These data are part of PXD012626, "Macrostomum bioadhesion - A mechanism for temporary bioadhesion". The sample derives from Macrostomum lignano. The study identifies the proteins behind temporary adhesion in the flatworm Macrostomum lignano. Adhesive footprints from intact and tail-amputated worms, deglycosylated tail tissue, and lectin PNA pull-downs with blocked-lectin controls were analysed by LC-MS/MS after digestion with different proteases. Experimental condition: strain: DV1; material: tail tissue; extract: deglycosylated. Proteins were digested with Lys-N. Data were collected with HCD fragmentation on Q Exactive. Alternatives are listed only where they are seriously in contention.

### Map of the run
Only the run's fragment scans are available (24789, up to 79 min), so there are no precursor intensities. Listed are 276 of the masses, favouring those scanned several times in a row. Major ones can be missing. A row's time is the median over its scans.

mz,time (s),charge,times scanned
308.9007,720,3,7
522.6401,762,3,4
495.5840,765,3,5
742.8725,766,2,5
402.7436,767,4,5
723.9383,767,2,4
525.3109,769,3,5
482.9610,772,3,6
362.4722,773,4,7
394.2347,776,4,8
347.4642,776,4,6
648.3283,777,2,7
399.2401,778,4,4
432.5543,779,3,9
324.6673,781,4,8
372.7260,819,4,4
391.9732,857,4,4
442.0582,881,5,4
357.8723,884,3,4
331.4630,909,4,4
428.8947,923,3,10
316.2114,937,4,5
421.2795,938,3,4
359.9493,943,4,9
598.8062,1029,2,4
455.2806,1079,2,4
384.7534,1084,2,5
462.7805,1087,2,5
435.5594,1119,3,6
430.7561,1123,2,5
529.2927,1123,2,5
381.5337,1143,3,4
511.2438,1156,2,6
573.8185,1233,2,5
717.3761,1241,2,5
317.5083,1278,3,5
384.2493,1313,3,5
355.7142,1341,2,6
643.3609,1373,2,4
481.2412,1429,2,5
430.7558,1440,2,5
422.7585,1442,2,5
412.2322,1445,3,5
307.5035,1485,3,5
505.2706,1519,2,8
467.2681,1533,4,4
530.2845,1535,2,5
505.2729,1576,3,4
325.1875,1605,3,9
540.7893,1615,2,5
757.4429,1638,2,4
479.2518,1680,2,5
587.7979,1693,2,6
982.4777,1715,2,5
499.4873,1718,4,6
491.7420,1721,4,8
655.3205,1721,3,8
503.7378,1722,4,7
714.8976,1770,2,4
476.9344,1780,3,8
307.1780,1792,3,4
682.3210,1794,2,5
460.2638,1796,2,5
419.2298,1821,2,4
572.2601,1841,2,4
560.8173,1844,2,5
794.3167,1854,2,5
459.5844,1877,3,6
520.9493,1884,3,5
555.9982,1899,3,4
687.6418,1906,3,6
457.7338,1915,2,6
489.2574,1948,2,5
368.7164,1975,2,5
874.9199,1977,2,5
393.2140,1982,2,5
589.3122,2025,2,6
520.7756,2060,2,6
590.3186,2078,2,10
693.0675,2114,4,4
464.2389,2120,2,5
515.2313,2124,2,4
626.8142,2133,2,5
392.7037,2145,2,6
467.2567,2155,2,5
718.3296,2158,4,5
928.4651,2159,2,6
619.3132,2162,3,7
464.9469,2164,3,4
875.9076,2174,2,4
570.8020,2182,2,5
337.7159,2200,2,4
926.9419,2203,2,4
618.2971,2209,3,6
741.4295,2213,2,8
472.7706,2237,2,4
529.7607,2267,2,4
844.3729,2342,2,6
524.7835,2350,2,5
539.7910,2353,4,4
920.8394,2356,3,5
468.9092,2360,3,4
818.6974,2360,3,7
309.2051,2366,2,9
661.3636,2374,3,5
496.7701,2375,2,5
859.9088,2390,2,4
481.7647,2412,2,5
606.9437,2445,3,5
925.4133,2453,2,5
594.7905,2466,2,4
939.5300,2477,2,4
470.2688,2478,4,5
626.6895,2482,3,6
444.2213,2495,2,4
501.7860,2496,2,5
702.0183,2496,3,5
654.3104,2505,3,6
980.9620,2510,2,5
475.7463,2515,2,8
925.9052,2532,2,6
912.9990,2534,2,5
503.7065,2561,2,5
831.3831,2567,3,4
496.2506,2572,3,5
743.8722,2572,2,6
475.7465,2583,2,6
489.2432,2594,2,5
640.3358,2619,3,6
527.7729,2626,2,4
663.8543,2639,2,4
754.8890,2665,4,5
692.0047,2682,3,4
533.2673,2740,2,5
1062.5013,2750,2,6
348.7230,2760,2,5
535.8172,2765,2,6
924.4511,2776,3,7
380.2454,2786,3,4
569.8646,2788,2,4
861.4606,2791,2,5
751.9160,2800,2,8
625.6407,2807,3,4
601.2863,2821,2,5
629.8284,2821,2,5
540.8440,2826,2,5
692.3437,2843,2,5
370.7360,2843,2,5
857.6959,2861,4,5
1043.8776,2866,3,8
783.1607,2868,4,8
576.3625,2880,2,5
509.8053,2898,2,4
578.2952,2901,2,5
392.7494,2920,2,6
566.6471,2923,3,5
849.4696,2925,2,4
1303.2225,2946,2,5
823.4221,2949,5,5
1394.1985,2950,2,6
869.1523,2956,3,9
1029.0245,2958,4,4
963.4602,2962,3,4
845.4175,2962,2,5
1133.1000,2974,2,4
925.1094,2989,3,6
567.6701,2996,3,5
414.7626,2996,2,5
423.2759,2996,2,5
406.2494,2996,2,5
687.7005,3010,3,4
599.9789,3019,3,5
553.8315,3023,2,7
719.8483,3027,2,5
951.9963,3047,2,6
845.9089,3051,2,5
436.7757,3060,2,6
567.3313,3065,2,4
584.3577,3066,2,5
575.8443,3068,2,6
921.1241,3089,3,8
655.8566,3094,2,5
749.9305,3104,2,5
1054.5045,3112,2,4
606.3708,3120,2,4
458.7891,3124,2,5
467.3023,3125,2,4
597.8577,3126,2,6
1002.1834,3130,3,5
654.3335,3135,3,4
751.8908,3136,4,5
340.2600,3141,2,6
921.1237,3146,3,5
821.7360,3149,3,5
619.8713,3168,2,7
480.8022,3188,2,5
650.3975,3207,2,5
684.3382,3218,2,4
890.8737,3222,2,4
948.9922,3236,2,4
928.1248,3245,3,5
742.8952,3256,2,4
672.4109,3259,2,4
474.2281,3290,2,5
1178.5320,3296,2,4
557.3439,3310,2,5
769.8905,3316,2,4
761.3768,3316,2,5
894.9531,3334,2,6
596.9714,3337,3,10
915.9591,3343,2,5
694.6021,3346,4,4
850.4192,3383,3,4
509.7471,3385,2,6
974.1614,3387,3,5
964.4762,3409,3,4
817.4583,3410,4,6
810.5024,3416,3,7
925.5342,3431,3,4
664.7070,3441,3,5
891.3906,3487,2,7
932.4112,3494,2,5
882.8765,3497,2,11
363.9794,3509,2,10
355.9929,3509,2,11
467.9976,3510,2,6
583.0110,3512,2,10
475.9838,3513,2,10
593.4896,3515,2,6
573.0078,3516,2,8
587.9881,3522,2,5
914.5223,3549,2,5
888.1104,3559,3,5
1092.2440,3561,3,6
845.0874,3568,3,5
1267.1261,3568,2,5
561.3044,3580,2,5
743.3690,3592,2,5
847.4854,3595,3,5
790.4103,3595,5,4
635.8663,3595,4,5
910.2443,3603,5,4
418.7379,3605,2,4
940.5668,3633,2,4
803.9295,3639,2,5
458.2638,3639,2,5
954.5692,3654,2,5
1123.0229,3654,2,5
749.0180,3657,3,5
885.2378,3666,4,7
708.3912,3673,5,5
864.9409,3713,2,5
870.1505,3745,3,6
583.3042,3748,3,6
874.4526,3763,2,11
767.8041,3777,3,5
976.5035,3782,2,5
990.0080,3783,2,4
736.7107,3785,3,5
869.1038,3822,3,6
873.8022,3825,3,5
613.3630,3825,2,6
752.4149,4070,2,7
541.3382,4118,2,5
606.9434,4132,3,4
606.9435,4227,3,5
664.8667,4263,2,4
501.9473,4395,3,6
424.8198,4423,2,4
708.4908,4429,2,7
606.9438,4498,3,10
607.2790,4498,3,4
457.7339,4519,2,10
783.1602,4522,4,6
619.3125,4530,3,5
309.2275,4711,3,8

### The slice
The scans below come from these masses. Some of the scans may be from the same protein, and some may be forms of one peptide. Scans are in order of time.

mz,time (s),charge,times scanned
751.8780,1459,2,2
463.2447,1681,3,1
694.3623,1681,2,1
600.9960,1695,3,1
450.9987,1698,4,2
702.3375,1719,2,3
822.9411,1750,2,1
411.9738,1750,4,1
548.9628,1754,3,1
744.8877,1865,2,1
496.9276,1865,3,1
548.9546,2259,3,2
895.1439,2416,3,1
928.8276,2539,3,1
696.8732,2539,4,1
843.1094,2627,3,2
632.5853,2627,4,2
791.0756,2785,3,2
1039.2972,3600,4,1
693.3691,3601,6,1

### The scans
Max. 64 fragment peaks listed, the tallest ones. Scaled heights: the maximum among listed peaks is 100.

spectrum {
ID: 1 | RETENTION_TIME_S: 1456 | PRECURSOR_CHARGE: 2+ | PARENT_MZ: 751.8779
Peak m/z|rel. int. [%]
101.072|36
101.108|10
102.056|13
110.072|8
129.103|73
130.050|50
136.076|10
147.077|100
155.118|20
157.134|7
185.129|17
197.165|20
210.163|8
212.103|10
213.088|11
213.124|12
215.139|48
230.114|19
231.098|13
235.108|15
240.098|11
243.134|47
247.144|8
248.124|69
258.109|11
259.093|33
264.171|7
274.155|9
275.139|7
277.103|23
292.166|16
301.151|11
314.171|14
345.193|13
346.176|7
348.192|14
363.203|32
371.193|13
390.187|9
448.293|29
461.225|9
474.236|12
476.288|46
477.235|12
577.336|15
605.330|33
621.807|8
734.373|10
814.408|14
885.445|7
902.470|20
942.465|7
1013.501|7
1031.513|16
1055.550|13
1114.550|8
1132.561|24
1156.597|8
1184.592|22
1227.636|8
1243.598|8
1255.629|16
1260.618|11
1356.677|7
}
Ion assignments: 101.072 imm(Q) | 102.056 imm(E) | 130.050 y1-17 | 147.077 y1 | 215.139 a2 | 230.114 y2-18 | 231.098 y2-17 | 240.098 int(EQ-18) | 243.134 b2 | 248.124 y2 | 258.109 int(EQ) | 301.151 y3-18 | 371.193 b3 | 621.807 y11-18^2+ | 814.408 b7 | 885.445 y8-17 | 902.470 y8 | 1013.501 y9-18 | 1031.513 y9 | 1055.550 b9 | 1114.550 y10-18 | 1132.561 y10 | 1156.597 a10 | 1184.592 b10 | 1227.636 a11 | 1243.598 y11-17 | 1255.629 b11 | 1260.618 y11 | 1356.677 b12
Ranked matches:
  LEQTEGRLQEATQ, 0.99
Source protein: Tropomyosin (A0A1I8HY95)

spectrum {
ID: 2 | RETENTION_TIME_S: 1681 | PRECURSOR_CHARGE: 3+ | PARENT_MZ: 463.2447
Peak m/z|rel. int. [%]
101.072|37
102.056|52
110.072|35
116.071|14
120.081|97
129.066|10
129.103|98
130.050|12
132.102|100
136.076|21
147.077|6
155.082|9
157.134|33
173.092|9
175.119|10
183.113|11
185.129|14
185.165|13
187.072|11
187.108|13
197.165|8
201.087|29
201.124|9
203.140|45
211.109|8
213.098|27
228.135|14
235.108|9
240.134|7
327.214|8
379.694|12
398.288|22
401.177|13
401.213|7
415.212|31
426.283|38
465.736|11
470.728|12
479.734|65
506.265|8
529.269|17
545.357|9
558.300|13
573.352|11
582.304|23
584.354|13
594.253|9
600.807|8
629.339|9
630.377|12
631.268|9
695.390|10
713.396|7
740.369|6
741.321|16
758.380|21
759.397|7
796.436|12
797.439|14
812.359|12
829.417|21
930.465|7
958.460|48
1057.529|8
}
Ion assignments: 101.072 imm(Q) | 102.056 imm(E) | 132.102 y1 | 185.129 y2-18 | 203.140 y2 | 379.694 b7^2+ | 415.212 b8^2+ | 470.728 b9-18^2+ | 479.734 b9^2+ | 529.269 b10^2+ | 558.300 b5 | 629.339 b6 | 740.369 b7-18 | 758.380 b7 | 759.397 y7 | 829.417 b8 | 930.465 a9 | 958.460 b9 | 1057.529 b10
Ranked matches:
  KRASDAEAEVQAL, 0.99
Source protein: Tropomyosin (A0A1I8HY95)

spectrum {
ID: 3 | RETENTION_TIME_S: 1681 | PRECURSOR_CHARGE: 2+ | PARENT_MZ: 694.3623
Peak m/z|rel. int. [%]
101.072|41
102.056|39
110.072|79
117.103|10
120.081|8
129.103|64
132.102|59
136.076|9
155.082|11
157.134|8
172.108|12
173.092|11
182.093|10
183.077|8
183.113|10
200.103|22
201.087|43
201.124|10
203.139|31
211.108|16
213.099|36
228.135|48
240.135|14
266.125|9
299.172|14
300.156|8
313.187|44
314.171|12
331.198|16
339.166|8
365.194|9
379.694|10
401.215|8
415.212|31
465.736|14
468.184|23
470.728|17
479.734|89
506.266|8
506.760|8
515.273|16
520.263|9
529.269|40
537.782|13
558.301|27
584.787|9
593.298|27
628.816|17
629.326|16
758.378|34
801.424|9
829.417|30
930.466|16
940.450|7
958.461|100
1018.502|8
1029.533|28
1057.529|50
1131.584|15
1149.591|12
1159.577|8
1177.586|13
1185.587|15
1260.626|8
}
Same neutral mass as scan 2, in a different charge state and at about the same time. The peaks in common include scan 2's b8, b8^2+, b9, b9^2+, b10, b10^2+, y1 and y2.
Ion assignments: 101.072 imm(Q) | 102.056 imm(E) | 132.102 y1 | 172.108 int(QA-28) | 173.092 int(AE-28) | 183.077 int(AE-18) | 200.103 int(QA) | 201.087 int(AE) | 203.139 y2 | 228.135 int(VQ) | 299.172 int(VQA) | 300.156 int(AEV) | 313.187 y3-18 | 314.171 y3-17 | 331.198 y3 | 379.694 b7^2+ | 415.212 b8^2+ | 470.728 b9-18^2+ | 479.734 b9^2+ | 520.263 b10-18^2+ | 529.269 b10^2+ | 558.301 b5 | 584.787 b11-17^2+ | 593.298 b11^2+ | 628.816 b12^2+ | 758.378 b7 | 801.424 a8 | 829.417 b8 | 930.466 a9 | 940.450 b9-18 | 958.461 b9 | 1029.533 a10 | 1057.529 b10 | 1185.587 b11
Ranked matches:
  KRASDAEAEVQAL, 0.99
Source protein: Tropomyosin (A0A1I8HY95)

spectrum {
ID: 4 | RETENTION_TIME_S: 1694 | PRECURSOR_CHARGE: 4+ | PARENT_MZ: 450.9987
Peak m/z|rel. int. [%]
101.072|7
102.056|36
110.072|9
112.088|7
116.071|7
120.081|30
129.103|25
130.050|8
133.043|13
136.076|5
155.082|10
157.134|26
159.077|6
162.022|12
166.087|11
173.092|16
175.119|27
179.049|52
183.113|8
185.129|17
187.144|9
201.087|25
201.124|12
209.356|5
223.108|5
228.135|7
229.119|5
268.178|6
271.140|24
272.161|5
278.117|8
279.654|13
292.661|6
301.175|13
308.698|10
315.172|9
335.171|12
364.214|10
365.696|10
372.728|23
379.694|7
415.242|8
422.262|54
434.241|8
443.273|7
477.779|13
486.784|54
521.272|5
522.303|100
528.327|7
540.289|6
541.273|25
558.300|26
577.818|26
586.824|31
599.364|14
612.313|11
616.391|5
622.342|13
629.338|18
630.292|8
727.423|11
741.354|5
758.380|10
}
Against scan 2, the neutral mass is about 413.25 Da heavier. The peaks in common include scan 2's b5, b6, b7 and b7^2+. Shifted by that mass: that scan's y2 to 616.391 (y5 here).
Ion assignments: 101.072 imm(Q) | 102.056 imm(E) | 112.088 imm(R-17) | 157.134 int(AL-28) | 159.077 int(AS) | 173.092 int(AE-28) | 175.119 y1 | 185.129 int(AL) | 201.087 int(AE) | 201.124 int(EV-28) | 228.135 int(VQ) | 229.119 int(EV) | 268.178 b2-17 | 271.140 b5-17^2+ | 279.654 b5^2+ | 308.698 y5^2+ | 315.172 b6^2+ | 364.214 y6-17^2+ | 372.728 y6^2+ | 379.694 b7^2+ | 415.242 y3-17 | 422.262 y7^2+ | 443.273 b4 | 477.779 y8-18^2+ | 486.784 y8^2+ | 522.303 y9^2+ | 528.327 y4-17 | 540.289 b5-18 | 541.273 b5-17 | 558.300 b5 | 577.818 y10-18^2+ | 586.824 y10^2+ | 599.364 y5-17 | 612.313 b6-17 | 616.391 y5 | 622.342 y11^2+ | 629.338 b6 | 727.423 y6-17 | 741.354 b7-17 | 758.380 b7
Ranked matches:
  KRASDAEAEVQALTRR, 0.99
Source protein: Tropomyosin (A0A1I8HY95)

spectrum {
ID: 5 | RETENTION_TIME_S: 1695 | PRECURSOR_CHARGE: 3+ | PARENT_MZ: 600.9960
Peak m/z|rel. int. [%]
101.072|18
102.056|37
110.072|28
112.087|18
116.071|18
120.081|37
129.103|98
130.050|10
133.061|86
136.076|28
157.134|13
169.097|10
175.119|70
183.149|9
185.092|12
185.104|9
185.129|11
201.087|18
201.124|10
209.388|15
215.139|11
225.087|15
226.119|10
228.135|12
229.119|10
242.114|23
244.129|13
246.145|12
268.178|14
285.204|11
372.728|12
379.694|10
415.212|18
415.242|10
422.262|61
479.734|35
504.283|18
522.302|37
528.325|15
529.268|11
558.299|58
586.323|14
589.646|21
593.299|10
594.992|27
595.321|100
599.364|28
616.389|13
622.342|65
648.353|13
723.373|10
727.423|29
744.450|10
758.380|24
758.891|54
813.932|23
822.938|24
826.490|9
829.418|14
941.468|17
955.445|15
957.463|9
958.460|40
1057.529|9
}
The same neutral mass as scan 4, at another charge and at about the same time. The peaks in common include that scan's b7, b7^2+, y1, y5, y6^2+, y7^2+, y9^2+ and y11^2+.
Ion assignments: 101.072 imm(Q) | 102.056 imm(E) | 112.087 imm(R-17) | 157.134 int(AL-28) | 175.119 y1 | 185.129 int(AL) | 201.087 int(AE) | 201.124 int(EV-28) | 215.139 int(LT) | 228.135 int(VQ) | 229.119 int(EV) | 268.178 b2-17 | 285.204 b2 | 372.728 y6^2+ | 379.694 b7^2+ | 415.212 b8^2+ | 415.242 y3-17 | 422.262 y7^2+ | 479.734 b9^2+ | 522.302 y9^2+ | 528.325 y4-17 | 529.268 b10^2+ | 558.299 b5 | 593.299 b11^2+ | 594.992 precursor-18^3+ | 595.321 precursor-17^3+ | 599.364 y5-17 | 616.389 y5 | 622.342 y11^2+ | 723.373 y13^2+ | 727.423 y6-17 | 744.450 y6 | 758.380 b7 | 758.891 y14^2+ | 813.932 b15^2+ | 826.490 y7-17 | 829.418 b8 | 958.460 b9 | 1057.529 b10
Ranked matches:
  KRASDAEAEVQALTRR, 0.99
Source protein: Tropomyosin (A0A1I8HY95)

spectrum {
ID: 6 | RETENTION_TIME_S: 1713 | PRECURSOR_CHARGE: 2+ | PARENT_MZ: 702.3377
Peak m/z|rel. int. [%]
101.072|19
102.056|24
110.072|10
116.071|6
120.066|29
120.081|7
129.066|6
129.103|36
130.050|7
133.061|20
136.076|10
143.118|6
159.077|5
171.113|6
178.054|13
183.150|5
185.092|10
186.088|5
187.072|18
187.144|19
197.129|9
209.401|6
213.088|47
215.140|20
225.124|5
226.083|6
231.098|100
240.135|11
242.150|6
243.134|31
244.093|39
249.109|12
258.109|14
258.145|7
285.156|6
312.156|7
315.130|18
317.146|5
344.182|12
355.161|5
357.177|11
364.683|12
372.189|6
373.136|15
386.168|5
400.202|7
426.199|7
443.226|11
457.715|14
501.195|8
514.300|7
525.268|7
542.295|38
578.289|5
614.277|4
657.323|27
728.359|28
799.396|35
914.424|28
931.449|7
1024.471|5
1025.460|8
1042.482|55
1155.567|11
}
Ion assignments: 101.072 imm(Q) | 102.056 y1-18 | 120.066 y1 | 143.118 int(AV-28) | 159.077 int(DA-28) | 171.113 int(AV) | 186.088 int(NA) | 187.072 int(DA) | 215.140 int(LE-28) | 225.124 int(LE-18) | 226.083 int(EN-18) | 231.098 y2-18 | 240.135 b2-18 | 242.150 int(QL) | 243.134 int(LE) | 244.093 int(EN) | 249.109 y2 | 258.109 int(DAA) | 258.145 b2 | 285.156 int(NAV) | 315.130 int(ENA) | 344.182 y3-18 | 355.161 b3-17 | 357.177 int(DQL) | 364.683 b7^2+ | 372.189 b3 | 373.136 int(DAAD) | 386.168 int(AADQ) | 400.202 b8^2+ | 426.199 b4-17 | 443.226 b4 | 457.715 b9^2+ | 514.300 a5 | 525.268 b5-17 | 542.295 b5 | 578.289 b11^2+ | 657.323 b6 | 728.359 b7 | 799.396 b8 | 914.424 b9 | 1024.471 b10-18 | 1025.460 b10-17 | 1042.482 b10 | 1155.567 b11
Ranked matches:
  KENAVDAADQLET, 0.99
Source protein: Tropomyosin (A0A1I8HY95)

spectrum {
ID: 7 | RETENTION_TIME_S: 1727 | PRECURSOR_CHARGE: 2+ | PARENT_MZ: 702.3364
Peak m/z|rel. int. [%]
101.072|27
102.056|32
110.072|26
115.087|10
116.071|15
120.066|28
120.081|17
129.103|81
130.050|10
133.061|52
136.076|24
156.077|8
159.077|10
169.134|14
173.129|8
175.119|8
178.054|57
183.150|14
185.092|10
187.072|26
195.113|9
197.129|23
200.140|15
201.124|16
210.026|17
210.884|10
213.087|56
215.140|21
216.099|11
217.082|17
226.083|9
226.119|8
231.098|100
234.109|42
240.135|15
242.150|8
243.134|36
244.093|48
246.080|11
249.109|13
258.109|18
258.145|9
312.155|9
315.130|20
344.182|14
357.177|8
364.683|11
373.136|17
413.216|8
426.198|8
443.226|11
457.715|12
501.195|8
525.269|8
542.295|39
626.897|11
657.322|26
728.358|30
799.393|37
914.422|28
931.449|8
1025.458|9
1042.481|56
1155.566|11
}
The same precursor as scan 6 and at about the same time. Recurring here: that scan's b7^2+, b8, b9, b9^2+, b10, b11, y1 and y2.
Ion assignments: 101.072 imm(Q) | 102.056 y1-18 | 120.066 y1 | 231.098 y2-18 | 240.135 b2-18 | 249.109 y2 | 258.109 int(DAA) | 258.145 b2 | 315.130 int(ENA) | 344.182 y3-18 | 357.177 int(DQL) | 364.683 b7^2+ | 373.136 int(DAAD) | 426.198 b4-17 | 443.226 b4 | 457.715 b9^2+ | 525.269 b5-17 | 542.295 b5 | 657.322 b6 | 728.358 b7 | 799.393 b8 | 914.422 b9 | 1025.458 b10-17 | 1042.481 b10 | 1155.566 b11
Ranked matches:
  KENAVDAADQLET, 0.99
Source protein: Tropomyosin (A0A1I8HY95)

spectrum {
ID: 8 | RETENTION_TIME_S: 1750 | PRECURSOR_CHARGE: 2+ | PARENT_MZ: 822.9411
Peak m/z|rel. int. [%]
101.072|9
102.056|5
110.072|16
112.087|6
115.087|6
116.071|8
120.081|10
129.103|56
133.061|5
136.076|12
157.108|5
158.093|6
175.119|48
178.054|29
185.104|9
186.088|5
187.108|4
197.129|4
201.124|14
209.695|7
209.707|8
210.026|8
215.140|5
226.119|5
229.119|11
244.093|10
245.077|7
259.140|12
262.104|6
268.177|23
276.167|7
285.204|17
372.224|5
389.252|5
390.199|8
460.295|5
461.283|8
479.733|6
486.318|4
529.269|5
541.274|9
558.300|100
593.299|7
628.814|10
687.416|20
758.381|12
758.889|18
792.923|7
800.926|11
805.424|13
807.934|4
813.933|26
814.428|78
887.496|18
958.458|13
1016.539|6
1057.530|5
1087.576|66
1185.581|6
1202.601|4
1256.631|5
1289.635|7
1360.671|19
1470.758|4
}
Against scan 4, the neutral mass is about 156.10 Da lighter. Recurring here: that scan's b5, b7 and y1.
Ion assignments: 101.072 imm(Q) | 102.056 imm(E) | 112.087 imm(R-17) | 157.108 y1-18 | 158.093 y1-17 | 175.119 y1 | 197.129 int(LT-18) | 201.124 int(EV-28) | 215.140 int(LT) | 229.119 int(EV) | 259.140 y2-17 | 268.177 b2-17 | 276.167 y2 | 285.204 b2 | 372.224 y3-17 | 389.252 y3 | 479.733 b9^2+ | 529.269 b10^2+ | 541.274 b5-17 | 558.300 b5 | 593.299 b11^2+ | 628.814 b12^2+ | 687.416 y6 | 758.381 b7 | 758.889 y14^2+ | 813.933 precursor-18^2+ | 814.428 precursor-17^2+ | 887.496 y8 | 958.458 b9 | 1016.539 y9 | 1057.530 b10 | 1087.576 y10 | 1185.581 b11 | 1202.601 y11 | 1256.631 b12 | 1289.635 y12 | 1360.671 y13 | 1470.758 b14
Ranked matches:
  KRASDAEAEVQALTR, 0.99
Source protein: Tropomyosin (A0A1I8HY95)

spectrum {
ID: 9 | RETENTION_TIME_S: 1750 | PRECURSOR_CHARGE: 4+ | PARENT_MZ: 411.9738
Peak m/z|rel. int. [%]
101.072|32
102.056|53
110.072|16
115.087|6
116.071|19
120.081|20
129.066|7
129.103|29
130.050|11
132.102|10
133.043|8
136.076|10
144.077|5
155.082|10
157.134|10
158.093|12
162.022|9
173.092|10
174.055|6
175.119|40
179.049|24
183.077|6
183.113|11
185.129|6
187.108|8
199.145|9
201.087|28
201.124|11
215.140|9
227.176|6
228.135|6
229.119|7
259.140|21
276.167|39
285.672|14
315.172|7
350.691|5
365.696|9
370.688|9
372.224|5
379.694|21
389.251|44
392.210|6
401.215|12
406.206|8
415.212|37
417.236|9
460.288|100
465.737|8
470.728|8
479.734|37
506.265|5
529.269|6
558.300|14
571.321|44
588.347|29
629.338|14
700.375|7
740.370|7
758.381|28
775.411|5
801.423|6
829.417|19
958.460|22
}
The same neutral mass as scan 8, in a different charge state and at about the same time. Shared peaks include scan 8's b5, b7, b9, b9^2+, b10^2+, y1, y2 and y3.
Ion assignments: 101.072 imm(Q) | 102.056 imm(E) | 157.134 int(AL-28) | 158.093 y1-17 | 173.092 int(AE-28) | 175.119 y1 | 183.077 int(AE-18) | 185.129 int(AL) | 201.087 int(AE) | 201.124 int(EV-28) | 215.140 int(LT) | 228.135 int(VQ) | 229.119 int(EV) | 259.140 y2-17 | 276.167 y2 | 285.672 y5-18^2+ | 315.172 b6^2+ | 370.688 b7-18^2+ | 372.224 y3-17 | 379.694 b7^2+ | 389.251 y3 | 406.206 b8-18^2+ | 415.212 b8^2+ | 460.288 y4 | 470.728 b9-18^2+ | 479.734 b9^2+ | 506.265 y14^3+ | 529.269 b10^2+ | 558.300 b5 | 571.321 y5-17 | 588.347 y5 | 629.338 b6 | 740.370 b7-18 | 758.381 b7 | 801.423 a8 | 829.417 b8 | 958.460 b9
Ranked matches:
  KRASDAEAEVQALTR, 0.99
Source protein: Tropomyosin (A0A1I8HY95)

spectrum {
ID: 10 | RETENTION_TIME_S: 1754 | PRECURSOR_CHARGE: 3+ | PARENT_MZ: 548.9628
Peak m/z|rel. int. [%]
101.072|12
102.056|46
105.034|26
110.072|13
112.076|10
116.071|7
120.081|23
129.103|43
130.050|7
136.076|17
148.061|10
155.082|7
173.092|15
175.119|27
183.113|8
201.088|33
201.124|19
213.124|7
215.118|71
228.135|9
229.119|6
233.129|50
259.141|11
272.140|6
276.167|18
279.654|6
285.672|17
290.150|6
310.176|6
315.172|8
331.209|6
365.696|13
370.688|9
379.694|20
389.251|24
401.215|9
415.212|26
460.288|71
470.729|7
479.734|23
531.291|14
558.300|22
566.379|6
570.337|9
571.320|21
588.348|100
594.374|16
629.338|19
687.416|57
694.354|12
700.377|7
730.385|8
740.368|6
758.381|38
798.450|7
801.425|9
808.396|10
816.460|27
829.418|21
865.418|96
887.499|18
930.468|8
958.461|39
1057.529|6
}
Same neutral mass as scan 9, in a different charge state and at about the same time. Shared peaks include scan 9's b8^2+, b9, b9^2+, y1, y2, y3, y4 and y5.
Ion assignments: 101.072 imm(Q) | 102.056 imm(E) | 173.092 int(AE-28) | 175.119 y1 | 201.088 int(AE) | 201.124 int(EV-28) | 228.135 int(VQ) | 229.119 int(EV) | 259.141 y2-17 | 276.167 y2 | 279.654 b5^2+ | 285.672 y5-18^2+ | 315.172 b6^2+ | 370.688 b7-18^2+ | 379.694 b7^2+ | 389.251 y3 | 415.212 b8^2+ | 460.288 y4 | 470.729 b9-18^2+ | 479.734 b9^2+ | 558.300 b5 | 570.337 y5-18 | 571.320 y5-17 | 588.348 y5 | 629.338 b6 | 687.416 y6 | 730.385 a7 | 740.368 b7-18 | 758.381 b7 | 798.450 y7-18 | 801.425 a8 | 816.460 y7 | 829.418 b8 | 887.499 y8 | 930.468 a9 | 958.461 b9 | 1057.529 b10
Ranked matches:
  KRASDAEAEVQALTR, 0.99
Source protein: Tropomyosin (A0A1I8HY95)

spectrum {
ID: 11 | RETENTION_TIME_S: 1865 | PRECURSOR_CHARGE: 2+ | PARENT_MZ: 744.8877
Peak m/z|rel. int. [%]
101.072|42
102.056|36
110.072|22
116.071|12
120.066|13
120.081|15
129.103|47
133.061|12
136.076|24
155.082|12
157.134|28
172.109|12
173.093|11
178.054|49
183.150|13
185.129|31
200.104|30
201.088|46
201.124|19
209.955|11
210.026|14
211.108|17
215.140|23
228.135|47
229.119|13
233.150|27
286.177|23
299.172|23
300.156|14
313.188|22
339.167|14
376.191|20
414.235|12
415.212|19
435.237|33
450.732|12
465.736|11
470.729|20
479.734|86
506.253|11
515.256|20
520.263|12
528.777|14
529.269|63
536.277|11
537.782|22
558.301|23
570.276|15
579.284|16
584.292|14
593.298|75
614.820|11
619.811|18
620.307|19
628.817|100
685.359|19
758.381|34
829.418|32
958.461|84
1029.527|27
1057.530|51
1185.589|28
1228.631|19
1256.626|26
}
Compared with scan 2, the neutral mass is about 101.05 Da heavier. Shared peaks include scan 2's b5, b7, b8, b8^2+, b9, b9^2+, b10 and b10^2+. Moved by the same mass: that scan's y1 to 233.150 (y2 here).
Ion assignments: 101.072 imm(Q) | 102.056 y1-18 | 120.066 y1 | 157.134 int(AL-28) | 172.109 int(QA-28) | 173.093 int(AE-28) | 185.129 int(AL) | 200.104 int(QA) | 201.088 int(AE) | 201.124 int(EV-28) | 211.108 int(EV-18) | 215.140 y2-18 | 228.135 int(VQ) | 229.119 int(EV) | 233.150 y2 | 286.177 y3-18 | 299.172 int(VQA) | 300.156 int(AEV) | 313.188 int(QAL) | 414.235 y4-18 | 415.212 b8^2+ | 470.729 b9-18^2+ | 479.734 b9^2+ | 520.263 b10-18^2+ | 529.269 b10^2+ | 558.301 b5 | 584.292 b11-18^2+ | 593.298 b11^2+ | 619.811 b12-18^2+ | 620.307 b12-17^2+ | 628.817 b12^2+ | 685.359 b13^2+ | 758.381 b7 | 829.418 b8 | 958.461 b9 | 1057.530 b10 | 1185.589 b11 | 1228.631 a12 | 1256.626 b12
Ranked matches:
  KRASDAEAEVQALT, 0.99
Source protein: Tropomyosin (A0A1I8HY95)

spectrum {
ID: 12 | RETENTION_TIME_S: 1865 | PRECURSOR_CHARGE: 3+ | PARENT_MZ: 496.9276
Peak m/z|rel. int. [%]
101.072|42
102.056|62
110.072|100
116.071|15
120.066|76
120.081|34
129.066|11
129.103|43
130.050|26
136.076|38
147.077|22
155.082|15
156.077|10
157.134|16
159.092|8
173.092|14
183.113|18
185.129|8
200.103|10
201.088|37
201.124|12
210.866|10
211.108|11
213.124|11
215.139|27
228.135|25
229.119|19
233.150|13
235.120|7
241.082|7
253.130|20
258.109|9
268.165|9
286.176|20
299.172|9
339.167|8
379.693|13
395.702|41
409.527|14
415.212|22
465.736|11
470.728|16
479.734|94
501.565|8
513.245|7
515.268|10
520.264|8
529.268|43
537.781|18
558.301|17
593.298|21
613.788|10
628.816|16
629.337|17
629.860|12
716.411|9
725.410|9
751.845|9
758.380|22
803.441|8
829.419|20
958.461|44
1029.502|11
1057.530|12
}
Same neutral mass as scan 11, at another charge and at about the same time. Recurring here: that scan's b9, b9^2+, b10, b10^2+, b11^2+, b12^2+, y1 and y2.
Ion assignments: 101.072 imm(Q) | 102.056 y1-18 | 120.066 y1 | 157.134 int(AL-28) | 173.092 int(AE-28) | 185.129 int(AL) | 200.103 int(QA) | 201.088 int(AE) | 201.124 int(EV-28) | 211.108 int(EV-18) | 215.139 y2-18 | 228.135 int(VQ) | 229.119 int(EV) | 233.150 y2 | 286.176 y3-18 | 299.172 int(VQA) | 379.693 b7^2+ | 415.212 b8^2+ | 470.728 b9-18^2+ | 479.734 b9^2+ | 520.264 b10-18^2+ | 529.268 b10^2+ | 558.301 b5 | 593.298 b11^2+ | 628.816 b12^2+ | 629.337 b6 | 758.380 b7 | 829.419 b8 | 958.461 b9 | 1057.530 b10
Ranked matches:
  KRASDAEAEVQALT, 0.99
Source protein: Tropomyosin (A0A1I8HY95)

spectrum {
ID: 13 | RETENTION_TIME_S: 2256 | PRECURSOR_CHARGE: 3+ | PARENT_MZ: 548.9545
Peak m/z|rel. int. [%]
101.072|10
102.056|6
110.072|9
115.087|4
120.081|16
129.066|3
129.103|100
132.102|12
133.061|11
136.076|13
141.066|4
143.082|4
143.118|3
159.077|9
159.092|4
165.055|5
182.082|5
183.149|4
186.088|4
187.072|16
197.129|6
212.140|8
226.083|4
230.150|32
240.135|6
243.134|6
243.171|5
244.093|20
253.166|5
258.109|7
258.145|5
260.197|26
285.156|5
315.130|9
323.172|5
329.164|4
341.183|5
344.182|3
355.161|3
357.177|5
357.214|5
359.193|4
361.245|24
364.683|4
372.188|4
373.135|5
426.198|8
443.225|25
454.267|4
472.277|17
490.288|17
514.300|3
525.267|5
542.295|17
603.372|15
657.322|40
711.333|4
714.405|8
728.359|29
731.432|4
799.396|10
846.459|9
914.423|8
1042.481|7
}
Relative to scan 6, the neutral mass is about 241.18 Da heavier. Shared peaks include that scan's b4, b5, b6, b7, b7^2+, b8, b9 and b10. Shifted by that mass: that scan's y1 to 361.245 (y3 here), y2 to 490.288 (y4 here).
Ion assignments: 101.072 imm(Q) | 102.056 imm(E) | 115.087 int(AA-28) | 132.102 y1 | 143.082 int(AA) | 159.077 int(DA-28) | 186.088 int(NA) | 187.072 int(DA) | 226.083 int(EN-18) | 230.150 a2 | 240.135 b2-18 | 243.134 int(LE) | 243.171 y2-17 | 244.093 int(EN) | 258.109 int(DAA) | 258.145 b2 | 260.197 y2 | 285.156 int(NAV) | 315.130 int(ENA) | 329.164 b6^2+ | 341.183 int(ETK-18) | 344.182 int(LET) | 355.161 b3-17 | 357.177 int(DQL) | 357.214 y6-18^2+ | 359.193 int(ETK) | 361.245 y3 | 364.683 b7^2+ | 372.188 b3 | 373.135 int(DAAD) | 426.198 b4-17 | 443.225 b4 | 472.277 y4-18 | 490.288 y4 | 514.300 a5 | 525.267 b5-17 | 542.295 b5 | 603.372 y5 | 657.322 b6 | 711.333 b7-17 | 714.405 y6-17 | 728.359 b7 | 731.432 y6 | 799.396 b8 | 846.459 y7 | 914.423 b9 | 1042.481 b10
Ranked matches:
  KENAVDAADQLETKL, 0.99
Source protein: Tropomyosin (A0A1I8HY95)

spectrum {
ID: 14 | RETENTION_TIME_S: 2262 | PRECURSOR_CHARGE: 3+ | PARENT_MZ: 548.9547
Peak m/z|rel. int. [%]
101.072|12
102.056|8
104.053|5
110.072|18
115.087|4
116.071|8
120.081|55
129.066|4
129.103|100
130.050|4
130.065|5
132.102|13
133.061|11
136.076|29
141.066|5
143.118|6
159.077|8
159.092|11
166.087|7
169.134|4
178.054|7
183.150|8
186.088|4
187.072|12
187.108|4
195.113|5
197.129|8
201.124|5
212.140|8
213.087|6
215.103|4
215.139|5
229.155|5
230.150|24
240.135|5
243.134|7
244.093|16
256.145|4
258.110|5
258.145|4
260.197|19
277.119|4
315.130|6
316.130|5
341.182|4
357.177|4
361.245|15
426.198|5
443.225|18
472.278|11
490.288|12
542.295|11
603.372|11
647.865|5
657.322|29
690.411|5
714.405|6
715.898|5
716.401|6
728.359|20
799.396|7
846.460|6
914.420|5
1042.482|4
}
The same precursor as scan 13 and at about the same time. Recurring here: scan 13's b9, b10, y1, y2, y3, y4, y5 and y7.
Ion assignments: 101.072 imm(Q) | 102.056 imm(E) | 132.102 y1 | 230.150 a2 | 240.135 b2-18 | 258.110 int(DAA) | 258.145 b2 | 260.197 y2 | 315.130 int(ENA) | 357.177 int(DQL) | 361.245 y3 | 426.198 b4-17 | 443.225 b4 | 472.278 y4-18 | 490.288 y4 | 542.295 b5 | 603.372 y5 | 657.322 b6 | 714.405 y6-17 | 728.359 b7 | 799.396 b8 | 846.460 y7 | 914.420 b9 | 1042.482 b10
Ranked matches:
  KENAVDAADQLETKL, 0.99
Source protein: Tropomyosin (A0A1I8HY95)

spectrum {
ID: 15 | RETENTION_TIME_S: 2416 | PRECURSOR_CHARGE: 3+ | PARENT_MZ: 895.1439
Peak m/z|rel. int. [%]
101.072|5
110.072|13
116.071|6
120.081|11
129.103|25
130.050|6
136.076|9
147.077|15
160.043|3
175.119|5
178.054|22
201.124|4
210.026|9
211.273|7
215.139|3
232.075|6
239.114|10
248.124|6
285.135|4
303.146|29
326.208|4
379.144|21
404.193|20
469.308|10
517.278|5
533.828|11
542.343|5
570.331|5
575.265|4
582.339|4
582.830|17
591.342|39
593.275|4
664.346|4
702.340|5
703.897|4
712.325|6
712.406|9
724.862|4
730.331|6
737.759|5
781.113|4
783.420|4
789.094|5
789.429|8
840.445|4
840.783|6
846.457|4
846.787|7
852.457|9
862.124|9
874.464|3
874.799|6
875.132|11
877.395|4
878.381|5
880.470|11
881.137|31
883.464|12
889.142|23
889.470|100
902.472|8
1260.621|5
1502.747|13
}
Relative to scan 1, this peptide measures about 1180.67 Da heavier. Recurring here: scan 1's y1, y2, y8 and y11.
Ion assignments: 101.072 imm(Q) | 130.050 y1-17 | 147.077 y1 | 248.124 y2 | 469.308 b7^2+ | 533.828 b8^2+ | 582.339 b9-18^2+ | 582.830 b9-17^2+ | 591.342 b9^2+ | 703.897 b11-17^2+ | 712.406 b11^2+ | 889.142 precursor-18^3+ | 889.470 precursor-17^3+ | 902.472 y8 | 1260.621 y11 | 1502.747 y13
Ranked matches:
  RRIRLIEEDLEQTEGRLQEATQ, 0.90
Source protein: Tropomyosin (A0A1I8HY95)

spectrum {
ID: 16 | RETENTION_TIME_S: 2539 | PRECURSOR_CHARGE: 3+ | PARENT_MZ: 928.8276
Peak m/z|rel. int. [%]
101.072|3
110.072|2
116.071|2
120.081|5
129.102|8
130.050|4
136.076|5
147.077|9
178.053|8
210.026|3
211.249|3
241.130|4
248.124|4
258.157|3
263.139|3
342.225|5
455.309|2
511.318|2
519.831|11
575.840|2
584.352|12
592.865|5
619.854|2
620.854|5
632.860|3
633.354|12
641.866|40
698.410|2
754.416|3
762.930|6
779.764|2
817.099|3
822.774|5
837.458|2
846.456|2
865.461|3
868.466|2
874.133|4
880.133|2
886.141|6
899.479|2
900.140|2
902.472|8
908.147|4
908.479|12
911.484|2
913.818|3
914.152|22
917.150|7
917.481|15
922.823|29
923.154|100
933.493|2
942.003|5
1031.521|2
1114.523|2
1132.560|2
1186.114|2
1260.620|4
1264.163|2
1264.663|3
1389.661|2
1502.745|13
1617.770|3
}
Relative to scan 15, this peptide measures about 101.05 Da heavier. Recurring here: that scan's y1, y2, y8, y11 and y13. Shifted by that mass, divided by the ion's charge: that scan's b7^2+ to 519.831 (b8^2+ here), b8^2+ to 584.352 (b9^2+ here), b9^2+ to 641.866 (b10^2+ here), b11^2+ to 762.930 (b12^2+ here).
Ion assignments: 101.072 imm(Q) | 130.050 y1-17 | 147.077 y1 | 241.130 b2-17 | 248.124 y2 | 258.157 b2 | 342.225 b5^2+ | 455.309 b7^2+ | 511.318 b8-17^2+ | 519.831 b8^2+ | 575.840 b9-17^2+ | 584.352 b9^2+ | 632.860 b10-18^2+ | 633.354 b10-17^2+ | 641.866 b10^2+ | 698.410 b11^2+ | 754.416 b12-17^2+ | 762.930 b12^2+ | 902.472 y8 | 922.823 precursor-18^3+ | 923.154 precursor-17^3+ | 933.493 b15-17^2+ | 942.003 b15^2+ | 1031.521 y9 | 1132.560 y10 | 1186.114 y20^2+ | 1260.620 y11 | 1264.163 y21^2+ | 1264.663 y21^2+ isotope | 1389.661 y12 | 1502.745 y13 | 1617.770 y14
Ranked matches:
  TRRIRLIEEDLEQTEGRLQEATQ, 0.99
Source protein: Tropomyosin (A0A1I8HY95)

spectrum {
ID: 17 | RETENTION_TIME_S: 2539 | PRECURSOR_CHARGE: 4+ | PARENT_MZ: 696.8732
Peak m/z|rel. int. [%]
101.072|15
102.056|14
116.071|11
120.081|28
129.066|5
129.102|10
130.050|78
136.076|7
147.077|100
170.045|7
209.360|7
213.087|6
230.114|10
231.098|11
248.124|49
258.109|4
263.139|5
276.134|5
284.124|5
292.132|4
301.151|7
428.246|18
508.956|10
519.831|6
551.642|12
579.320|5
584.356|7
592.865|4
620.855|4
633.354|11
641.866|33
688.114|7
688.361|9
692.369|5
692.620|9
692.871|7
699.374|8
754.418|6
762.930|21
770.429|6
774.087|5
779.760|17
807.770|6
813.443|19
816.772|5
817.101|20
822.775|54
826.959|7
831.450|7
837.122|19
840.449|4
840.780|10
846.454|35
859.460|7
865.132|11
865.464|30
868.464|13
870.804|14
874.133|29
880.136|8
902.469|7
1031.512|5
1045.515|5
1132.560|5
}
Same neutral mass as scan 16, in a different charge state and at about the same time. Recurring here: that scan's b9^2+, b10^2+, b12^2+, y1, y2, y8, y9 and y10.
Ion assignments: 101.072 imm(Q) | 102.056 imm(E) | 129.066 y1-18 | 130.050 y1-17 | 147.077 y1 | 230.114 y2-18 | 231.098 y2-17 | 248.124 y2 | 258.109 int(EQ) | 301.151 y3-18 | 428.246 b10^3+ | 508.956 b12^3+ | 519.831 b8^2+ | 551.642 b13^3+ | 584.356 b9^2+ | 633.354 b10-17^2+ | 641.866 b10^2+ | 692.369 precursor-18^4+ | 692.620 precursor-17^4+ | 692.871 precursor-17^4+ isotope | 699.374 b17^3+ | 754.418 b12-17^2+ | 762.930 b12^2+ | 779.760 b19^3+ | 822.775 b20^3+ | 826.959 b13^2+ | 846.454 b21^3+ | 880.136 b22^3+ | 902.469 y8 | 1031.512 y9 | 1132.560 y10
Ranked matches:
  TRRIRLIEEDLEQTEGRLQEATQ, 0.99
Source protein: Tropomyosin (A0A1I8HY95)

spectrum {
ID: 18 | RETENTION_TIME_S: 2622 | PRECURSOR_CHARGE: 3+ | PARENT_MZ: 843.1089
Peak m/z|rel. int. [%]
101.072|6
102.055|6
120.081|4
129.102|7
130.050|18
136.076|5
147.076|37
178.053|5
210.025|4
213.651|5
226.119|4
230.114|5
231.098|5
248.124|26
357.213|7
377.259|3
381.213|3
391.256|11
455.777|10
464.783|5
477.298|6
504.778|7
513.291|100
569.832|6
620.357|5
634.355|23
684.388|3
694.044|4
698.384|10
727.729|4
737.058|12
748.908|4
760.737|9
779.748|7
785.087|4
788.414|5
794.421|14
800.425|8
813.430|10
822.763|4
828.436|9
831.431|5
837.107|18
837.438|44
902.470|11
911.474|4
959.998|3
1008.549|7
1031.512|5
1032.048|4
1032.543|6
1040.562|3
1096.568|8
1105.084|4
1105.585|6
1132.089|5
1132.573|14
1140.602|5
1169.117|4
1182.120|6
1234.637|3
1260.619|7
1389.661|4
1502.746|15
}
Against scan 15, the neutral mass is about 156.11 Da lighter. Shared peaks include that scan's y1, y2, y8, y11 and y13. Moved by the same mass, divided by the ion's charge: that scan's b7^2+ to 391.256 (b6^2+ here), b8^2+ to 455.777 (b7^2+ here), b9^2+ to 513.291 (b8^2+ here), b11^2+ to 634.355 (b10^2+ here).
Ion assignments: 101.072 imm(Q) | 102.055 imm(E) | 130.050 y1-17 | 147.076 y1 | 213.651 b3^2+ | 230.114 y2-18 | 231.098 y2-17 | 248.124 y2 | 391.256 b6^2+ | 455.777 b7^2+ | 504.778 b8-17^2+ | 513.291 b8^2+ | 569.832 b9^2+ | 634.355 b10^2+ | 698.384 b11^2+ | 748.908 b12^2+ | 813.430 b13^2+ | 837.107 precursor-18^3+ | 837.438 precursor-17^3+ | 902.470 y8 | 911.474 b15-17^2+ | 1008.549 b8-17 | 1031.512 y9 | 1032.048 b17-17^2+ | 1032.543 b17-17^2+ isotope | 1040.562 b17^2+ | 1096.568 b18-17^2+ | 1105.084 b18^2+ | 1105.585 b18^2+ isotope | 1132.089 b19-17^2+ | 1140.602 b19^2+ | 1182.120 b20-18^2+ | 1260.619 y11 | 1389.661 y12 | 1502.746 y13
Ranked matches:
  RIRLIEEDLEQTEGRLQEATQ, 0.99
Source protein: Tropomyosin (A0A1I8HY95)

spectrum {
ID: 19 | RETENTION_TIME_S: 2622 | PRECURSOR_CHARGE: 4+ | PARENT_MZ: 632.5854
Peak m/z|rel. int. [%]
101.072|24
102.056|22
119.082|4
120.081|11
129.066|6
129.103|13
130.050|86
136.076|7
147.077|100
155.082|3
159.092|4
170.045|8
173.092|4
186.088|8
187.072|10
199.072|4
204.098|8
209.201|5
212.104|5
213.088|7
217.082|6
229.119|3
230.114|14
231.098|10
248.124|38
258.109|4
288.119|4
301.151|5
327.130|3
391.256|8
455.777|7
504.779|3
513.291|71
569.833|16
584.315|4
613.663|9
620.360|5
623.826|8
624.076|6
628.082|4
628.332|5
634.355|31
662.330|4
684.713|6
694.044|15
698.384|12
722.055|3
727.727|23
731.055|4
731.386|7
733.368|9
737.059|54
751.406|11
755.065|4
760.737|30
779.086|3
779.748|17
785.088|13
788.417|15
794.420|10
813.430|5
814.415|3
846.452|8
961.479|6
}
Same neutral mass as scan 18, at another charge and at about the same time. Recurring here: scan 18's b7^2+, b8^2+, b9^2+, b10^2+, b11^2+, b13^2+, y1 and y2.
Ion assignments: 101.072 imm(Q) | 102.056 imm(E) | 129.066 y1-18 | 130.050 y1-17 | 147.077 y1 | 155.082 int(AT-18) | 173.092 int(AT) | 187.072 int(EG) | 229.119 int(DL) | 230.114 y2-18 | 231.098 y2-17 | 248.124 y2 | 258.109 int(EQ) | 288.119 int(TEG) | 301.151 y3-18 | 391.256 b6^2+ | 455.777 b7^2+ | 504.779 b8-17^2+ | 513.291 b8^2+ | 569.833 b9^2+ | 613.663 b15^3+ | 628.082 precursor-18^4+ | 628.332 precursor-17^4+ | 634.355 b10^2+ | 694.044 b17^3+ | 698.384 b11^2+ | 737.059 b18^3+ | 760.737 b19^3+ | 794.420 b20^3+ | 813.430 b13^2+
Ranked matches:
  RIRLIEEDLEQTEGRLQEATQ, 0.99
Source protein: Tropomyosin (A0A1I8HY95)

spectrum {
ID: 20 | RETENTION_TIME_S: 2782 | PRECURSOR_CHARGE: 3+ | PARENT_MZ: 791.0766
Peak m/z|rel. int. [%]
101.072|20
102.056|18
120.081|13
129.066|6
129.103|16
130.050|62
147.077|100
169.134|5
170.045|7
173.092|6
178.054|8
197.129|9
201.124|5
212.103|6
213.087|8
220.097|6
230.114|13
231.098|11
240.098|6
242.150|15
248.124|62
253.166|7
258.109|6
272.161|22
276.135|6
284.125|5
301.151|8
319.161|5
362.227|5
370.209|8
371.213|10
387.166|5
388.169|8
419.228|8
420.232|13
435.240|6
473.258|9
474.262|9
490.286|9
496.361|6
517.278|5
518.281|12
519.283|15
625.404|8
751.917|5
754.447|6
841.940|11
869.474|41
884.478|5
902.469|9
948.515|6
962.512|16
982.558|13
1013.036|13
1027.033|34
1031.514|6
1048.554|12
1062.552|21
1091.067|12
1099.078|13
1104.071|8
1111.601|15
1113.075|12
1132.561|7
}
Relative to scan 18, this peptide measures about 156.10 Da lighter. Shared peaks include that scan's y1, y2, y8 and y9. Moved by the same mass, divided by the ion's charge: scan 18's b8^2+ to 435.240 (b7^2+ here), b17^2+ to 962.512 (b16^2+ here), b18^2+ to 1027.033 (b17^2+ here), b19^2+ to 1062.552 (b18^2+ here).
Ion assignments: 101.072 imm(Q) | 102.056 imm(E) | 129.066 y1-18 | 130.050 y1-17 | 147.077 y1 | 173.092 int(AT) | 230.114 y2-18 | 231.098 y2-17 | 240.098 int(EQ-18) | 242.150 int(LQ) | 248.124 y2 | 253.166 b2-17 | 258.109 int(EQ) | 301.151 y3-18 | 319.161 y3 | 435.240 b7^2+ | 496.361 b4 | 625.404 b5 | 754.447 b6 | 841.940 b14^2+ | 869.474 b7 | 902.469 y8 | 962.512 b16^2+ | 982.558 b8 | 1027.033 b17^2+ | 1031.514 y9 | 1062.552 b18^2+ | 1104.071 b19-18^2+ | 1111.601 b9 | 1113.075 b19^2+ | 1132.561 y10
Ranked matches:
  IRLIEEDLEQTEGRLQEATQ, 0.99
Source protein: Tropomyosin (A0A1I8HY95)

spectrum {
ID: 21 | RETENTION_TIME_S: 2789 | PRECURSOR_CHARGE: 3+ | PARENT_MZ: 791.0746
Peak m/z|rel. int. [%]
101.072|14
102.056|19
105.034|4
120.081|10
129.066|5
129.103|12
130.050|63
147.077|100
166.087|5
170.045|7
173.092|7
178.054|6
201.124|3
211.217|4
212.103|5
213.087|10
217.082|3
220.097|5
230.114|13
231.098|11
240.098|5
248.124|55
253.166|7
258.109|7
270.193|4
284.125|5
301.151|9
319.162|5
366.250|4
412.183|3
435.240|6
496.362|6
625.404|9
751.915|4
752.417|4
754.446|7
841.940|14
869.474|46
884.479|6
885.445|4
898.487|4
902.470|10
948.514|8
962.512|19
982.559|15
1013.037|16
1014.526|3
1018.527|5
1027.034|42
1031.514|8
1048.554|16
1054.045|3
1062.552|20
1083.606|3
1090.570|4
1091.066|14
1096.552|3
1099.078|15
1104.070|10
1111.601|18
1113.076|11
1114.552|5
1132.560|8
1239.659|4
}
The same precursor as scan 20 and at about the same time. Shared peaks include scan 20's b18^2+, b19^2+, y1, y2, y3, y8, y9 and y10.
Ion assignments: 101.072 imm(Q) | 102.056 imm(E) | 129.066 y1-18 | 130.050 y1-17 | 147.077 y1 | 173.092 int(AT) | 230.114 y2-18 | 231.098 y2-17 | 240.098 int(EQ-18) | 248.124 y2 | 253.166 b2-17 | 258.109 int(EQ) | 270.193 b2 | 301.151 y3-18 | 319.162 y3 | 366.250 b3-17 | 435.240 b7^2+ | 496.362 b4 | 625.404 b5 | 754.446 b6 | 841.940 b14^2+ | 869.474 b7 | 885.445 y8-17 | 898.487 b15^2+ | 902.470 y8 | 962.512 b16^2+ | 982.559 b8 | 1018.527 b17-17^2+ | 1027.034 b17^2+ | 1031.514 y9 | 1054.045 b18-17^2+ | 1062.552 b18^2+ | 1083.606 a9 | 1104.070 b19-18^2+ | 1111.601 b9 | 1113.076 b19^2+ | 1114.552 y10-18 | 1132.560 y10 | 1239.659 b10
Ranked matches:
  IRLIEEDLEQTEGRLQEATQ, 0.99
Source protein: Tropomyosin (A0A1I8HY95)

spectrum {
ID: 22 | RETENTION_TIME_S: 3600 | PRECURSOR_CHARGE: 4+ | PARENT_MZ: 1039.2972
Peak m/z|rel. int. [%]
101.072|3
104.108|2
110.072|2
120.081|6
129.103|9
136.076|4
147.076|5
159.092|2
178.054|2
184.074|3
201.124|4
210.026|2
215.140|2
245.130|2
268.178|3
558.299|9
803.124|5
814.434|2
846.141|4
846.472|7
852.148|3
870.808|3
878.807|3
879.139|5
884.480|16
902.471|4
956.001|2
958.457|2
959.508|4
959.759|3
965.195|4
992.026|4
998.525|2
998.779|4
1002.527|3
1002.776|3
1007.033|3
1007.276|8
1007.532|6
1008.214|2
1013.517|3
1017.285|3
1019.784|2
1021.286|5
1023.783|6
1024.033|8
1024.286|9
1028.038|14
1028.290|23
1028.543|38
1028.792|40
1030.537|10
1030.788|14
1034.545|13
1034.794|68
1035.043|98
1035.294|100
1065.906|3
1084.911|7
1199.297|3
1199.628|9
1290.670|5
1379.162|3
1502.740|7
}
Ion assignments: 101.072 imm(Q) | 147.076 y1 | 268.178 b2-17 | 558.299 b5 | 803.124 b21^3+ | 846.141 b22^3+ | 846.472 b22^3+ isotope | 884.480 b23^3+ | 902.471 y8 | 958.457 b9 | 965.195 b25^3+ | 1034.545 precursor-18^4+ | 1034.794 precursor-17^4+ | 1035.043 precursor-17^4+ isotope | 1035.294 precursor-17^4+ 2nd isotope | 1065.906 y27^3+ | 1199.297 y31^3+ | 1199.628 y31^3+ isotope | 1502.740 y13
Ranked matches:
  KRASDAEAEVQALTRRIRLIEEDLEQTEGRLQEATQ picked at isotope +1, 0.55
Source protein: Tropomyosin (A0A1I8HY95), if the peptide is right

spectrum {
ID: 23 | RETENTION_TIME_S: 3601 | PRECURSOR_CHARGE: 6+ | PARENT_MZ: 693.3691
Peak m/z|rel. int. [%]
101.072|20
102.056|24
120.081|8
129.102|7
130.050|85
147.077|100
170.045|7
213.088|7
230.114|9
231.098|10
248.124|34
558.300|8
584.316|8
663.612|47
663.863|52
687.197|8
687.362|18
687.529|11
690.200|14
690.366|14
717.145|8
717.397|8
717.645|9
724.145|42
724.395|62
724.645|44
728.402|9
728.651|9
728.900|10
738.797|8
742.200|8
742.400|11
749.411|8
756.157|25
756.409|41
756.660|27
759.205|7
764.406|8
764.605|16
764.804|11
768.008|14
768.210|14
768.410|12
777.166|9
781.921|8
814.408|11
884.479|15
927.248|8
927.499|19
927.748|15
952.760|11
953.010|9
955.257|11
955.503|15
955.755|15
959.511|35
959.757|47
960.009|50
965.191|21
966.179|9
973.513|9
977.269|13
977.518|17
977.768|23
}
Ion assignments: 101.072 imm(Q) | 102.056 imm(E) | 130.050 y1-17 | 147.077 y1 | 230.114 y2-18 | 231.098 y2-17 | 248.124 y2 | 558.300 b5 | 690.200 precursor-17^6+ | 690.366 precursor-17^6+ isotope | 884.479 b23^3+ | 965.191 b25^3+
Ranked matches:
  KRASDAEAEVQALTRRIRLIEEDLEQTEGRLQEATQ picked at isotope +2, 0.60
Source protein: Tropomyosin (A0A1I8HY95), if the peptide is right

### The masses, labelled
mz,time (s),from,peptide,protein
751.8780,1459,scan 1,LEQTEGRLQEATQ,Tropomyosin (A0A1I8HY95)
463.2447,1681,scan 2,KRASDAEAEVQAL,Tropomyosin (A0A1I8HY95)
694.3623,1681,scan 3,KRASDAEAEVQAL,Tropomyosin (A0A1I8HY95)
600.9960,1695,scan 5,KRASDAEAEVQALTRR,Tropomyosin (A0A1I8HY95)
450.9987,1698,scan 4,KRASDAEAEVQALTRR,Tropomyosin (A0A1I8HY95)
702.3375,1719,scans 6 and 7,KENAVDAADQLET,Tropomyosin (A0A1I8HY95)
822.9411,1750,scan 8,KRASDAEAEVQALTR,Tropomyosin (A0A1I8HY95)
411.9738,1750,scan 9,KRASDAEAEVQALTR,Tropomyosin (A0A1I8HY95)
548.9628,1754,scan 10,KRASDAEAEVQALTR,Tropomyosin (A0A1I8HY95)
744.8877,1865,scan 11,KRASDAEAEVQALT,Tropomyosin (A0A1I8HY95)
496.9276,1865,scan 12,KRASDAEAEVQALT,Tropomyosin (A0A1I8HY95)
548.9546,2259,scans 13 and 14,KENAVDAADQLETKL,Tropomyosin (A0A1I8HY95)
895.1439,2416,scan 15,RRIRLIEEDLEQTEGRLQEATQ,Tropomyosin (A0A1I8HY95)
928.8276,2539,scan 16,TRRIRLIEEDLEQTEGRLQEATQ,Tropomyosin (A0A1I8HY95)
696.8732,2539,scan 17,TRRIRLIEEDLEQTEGRLQEATQ,Tropomyosin (A0A1I8HY95)
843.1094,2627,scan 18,RIRLIEEDLEQTEGRLQEATQ,Tropomyosin (A0A1I8HY95)
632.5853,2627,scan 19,RIRLIEEDLEQTEGRLQEATQ,Tropomyosin (A0A1I8HY95)
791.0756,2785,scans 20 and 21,IRLIEEDLEQTEGRLQEATQ,Tropomyosin (A0A1I8HY95)
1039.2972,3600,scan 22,KRASDAEAEVQALTRRIRLIEEDLEQTEGRLQEATQ picked at isotope +1 (uncertain),"Tropomyosin (A0A1I8HY95), if the peptide is right"
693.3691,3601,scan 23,KRASDAEAEVQALTRRIRLIEEDLEQTEGRLQEATQ picked at isotope +2 (uncertain),"Tropomyosin (A0A1I8HY95), if the peptide is right"

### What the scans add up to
- Scans 1, 2, 3, 4, 5, 6, 7, 8, 9, 10, 11, 12, 13, 14, 15, 16, 17, 18, 19, 20 and 21: 11 peptides of Tropomyosin (A0A1I8HY95). These scans cover residues 15-29 and 76-111 of its 394 residues. Scans 22 and 23 may belong here too.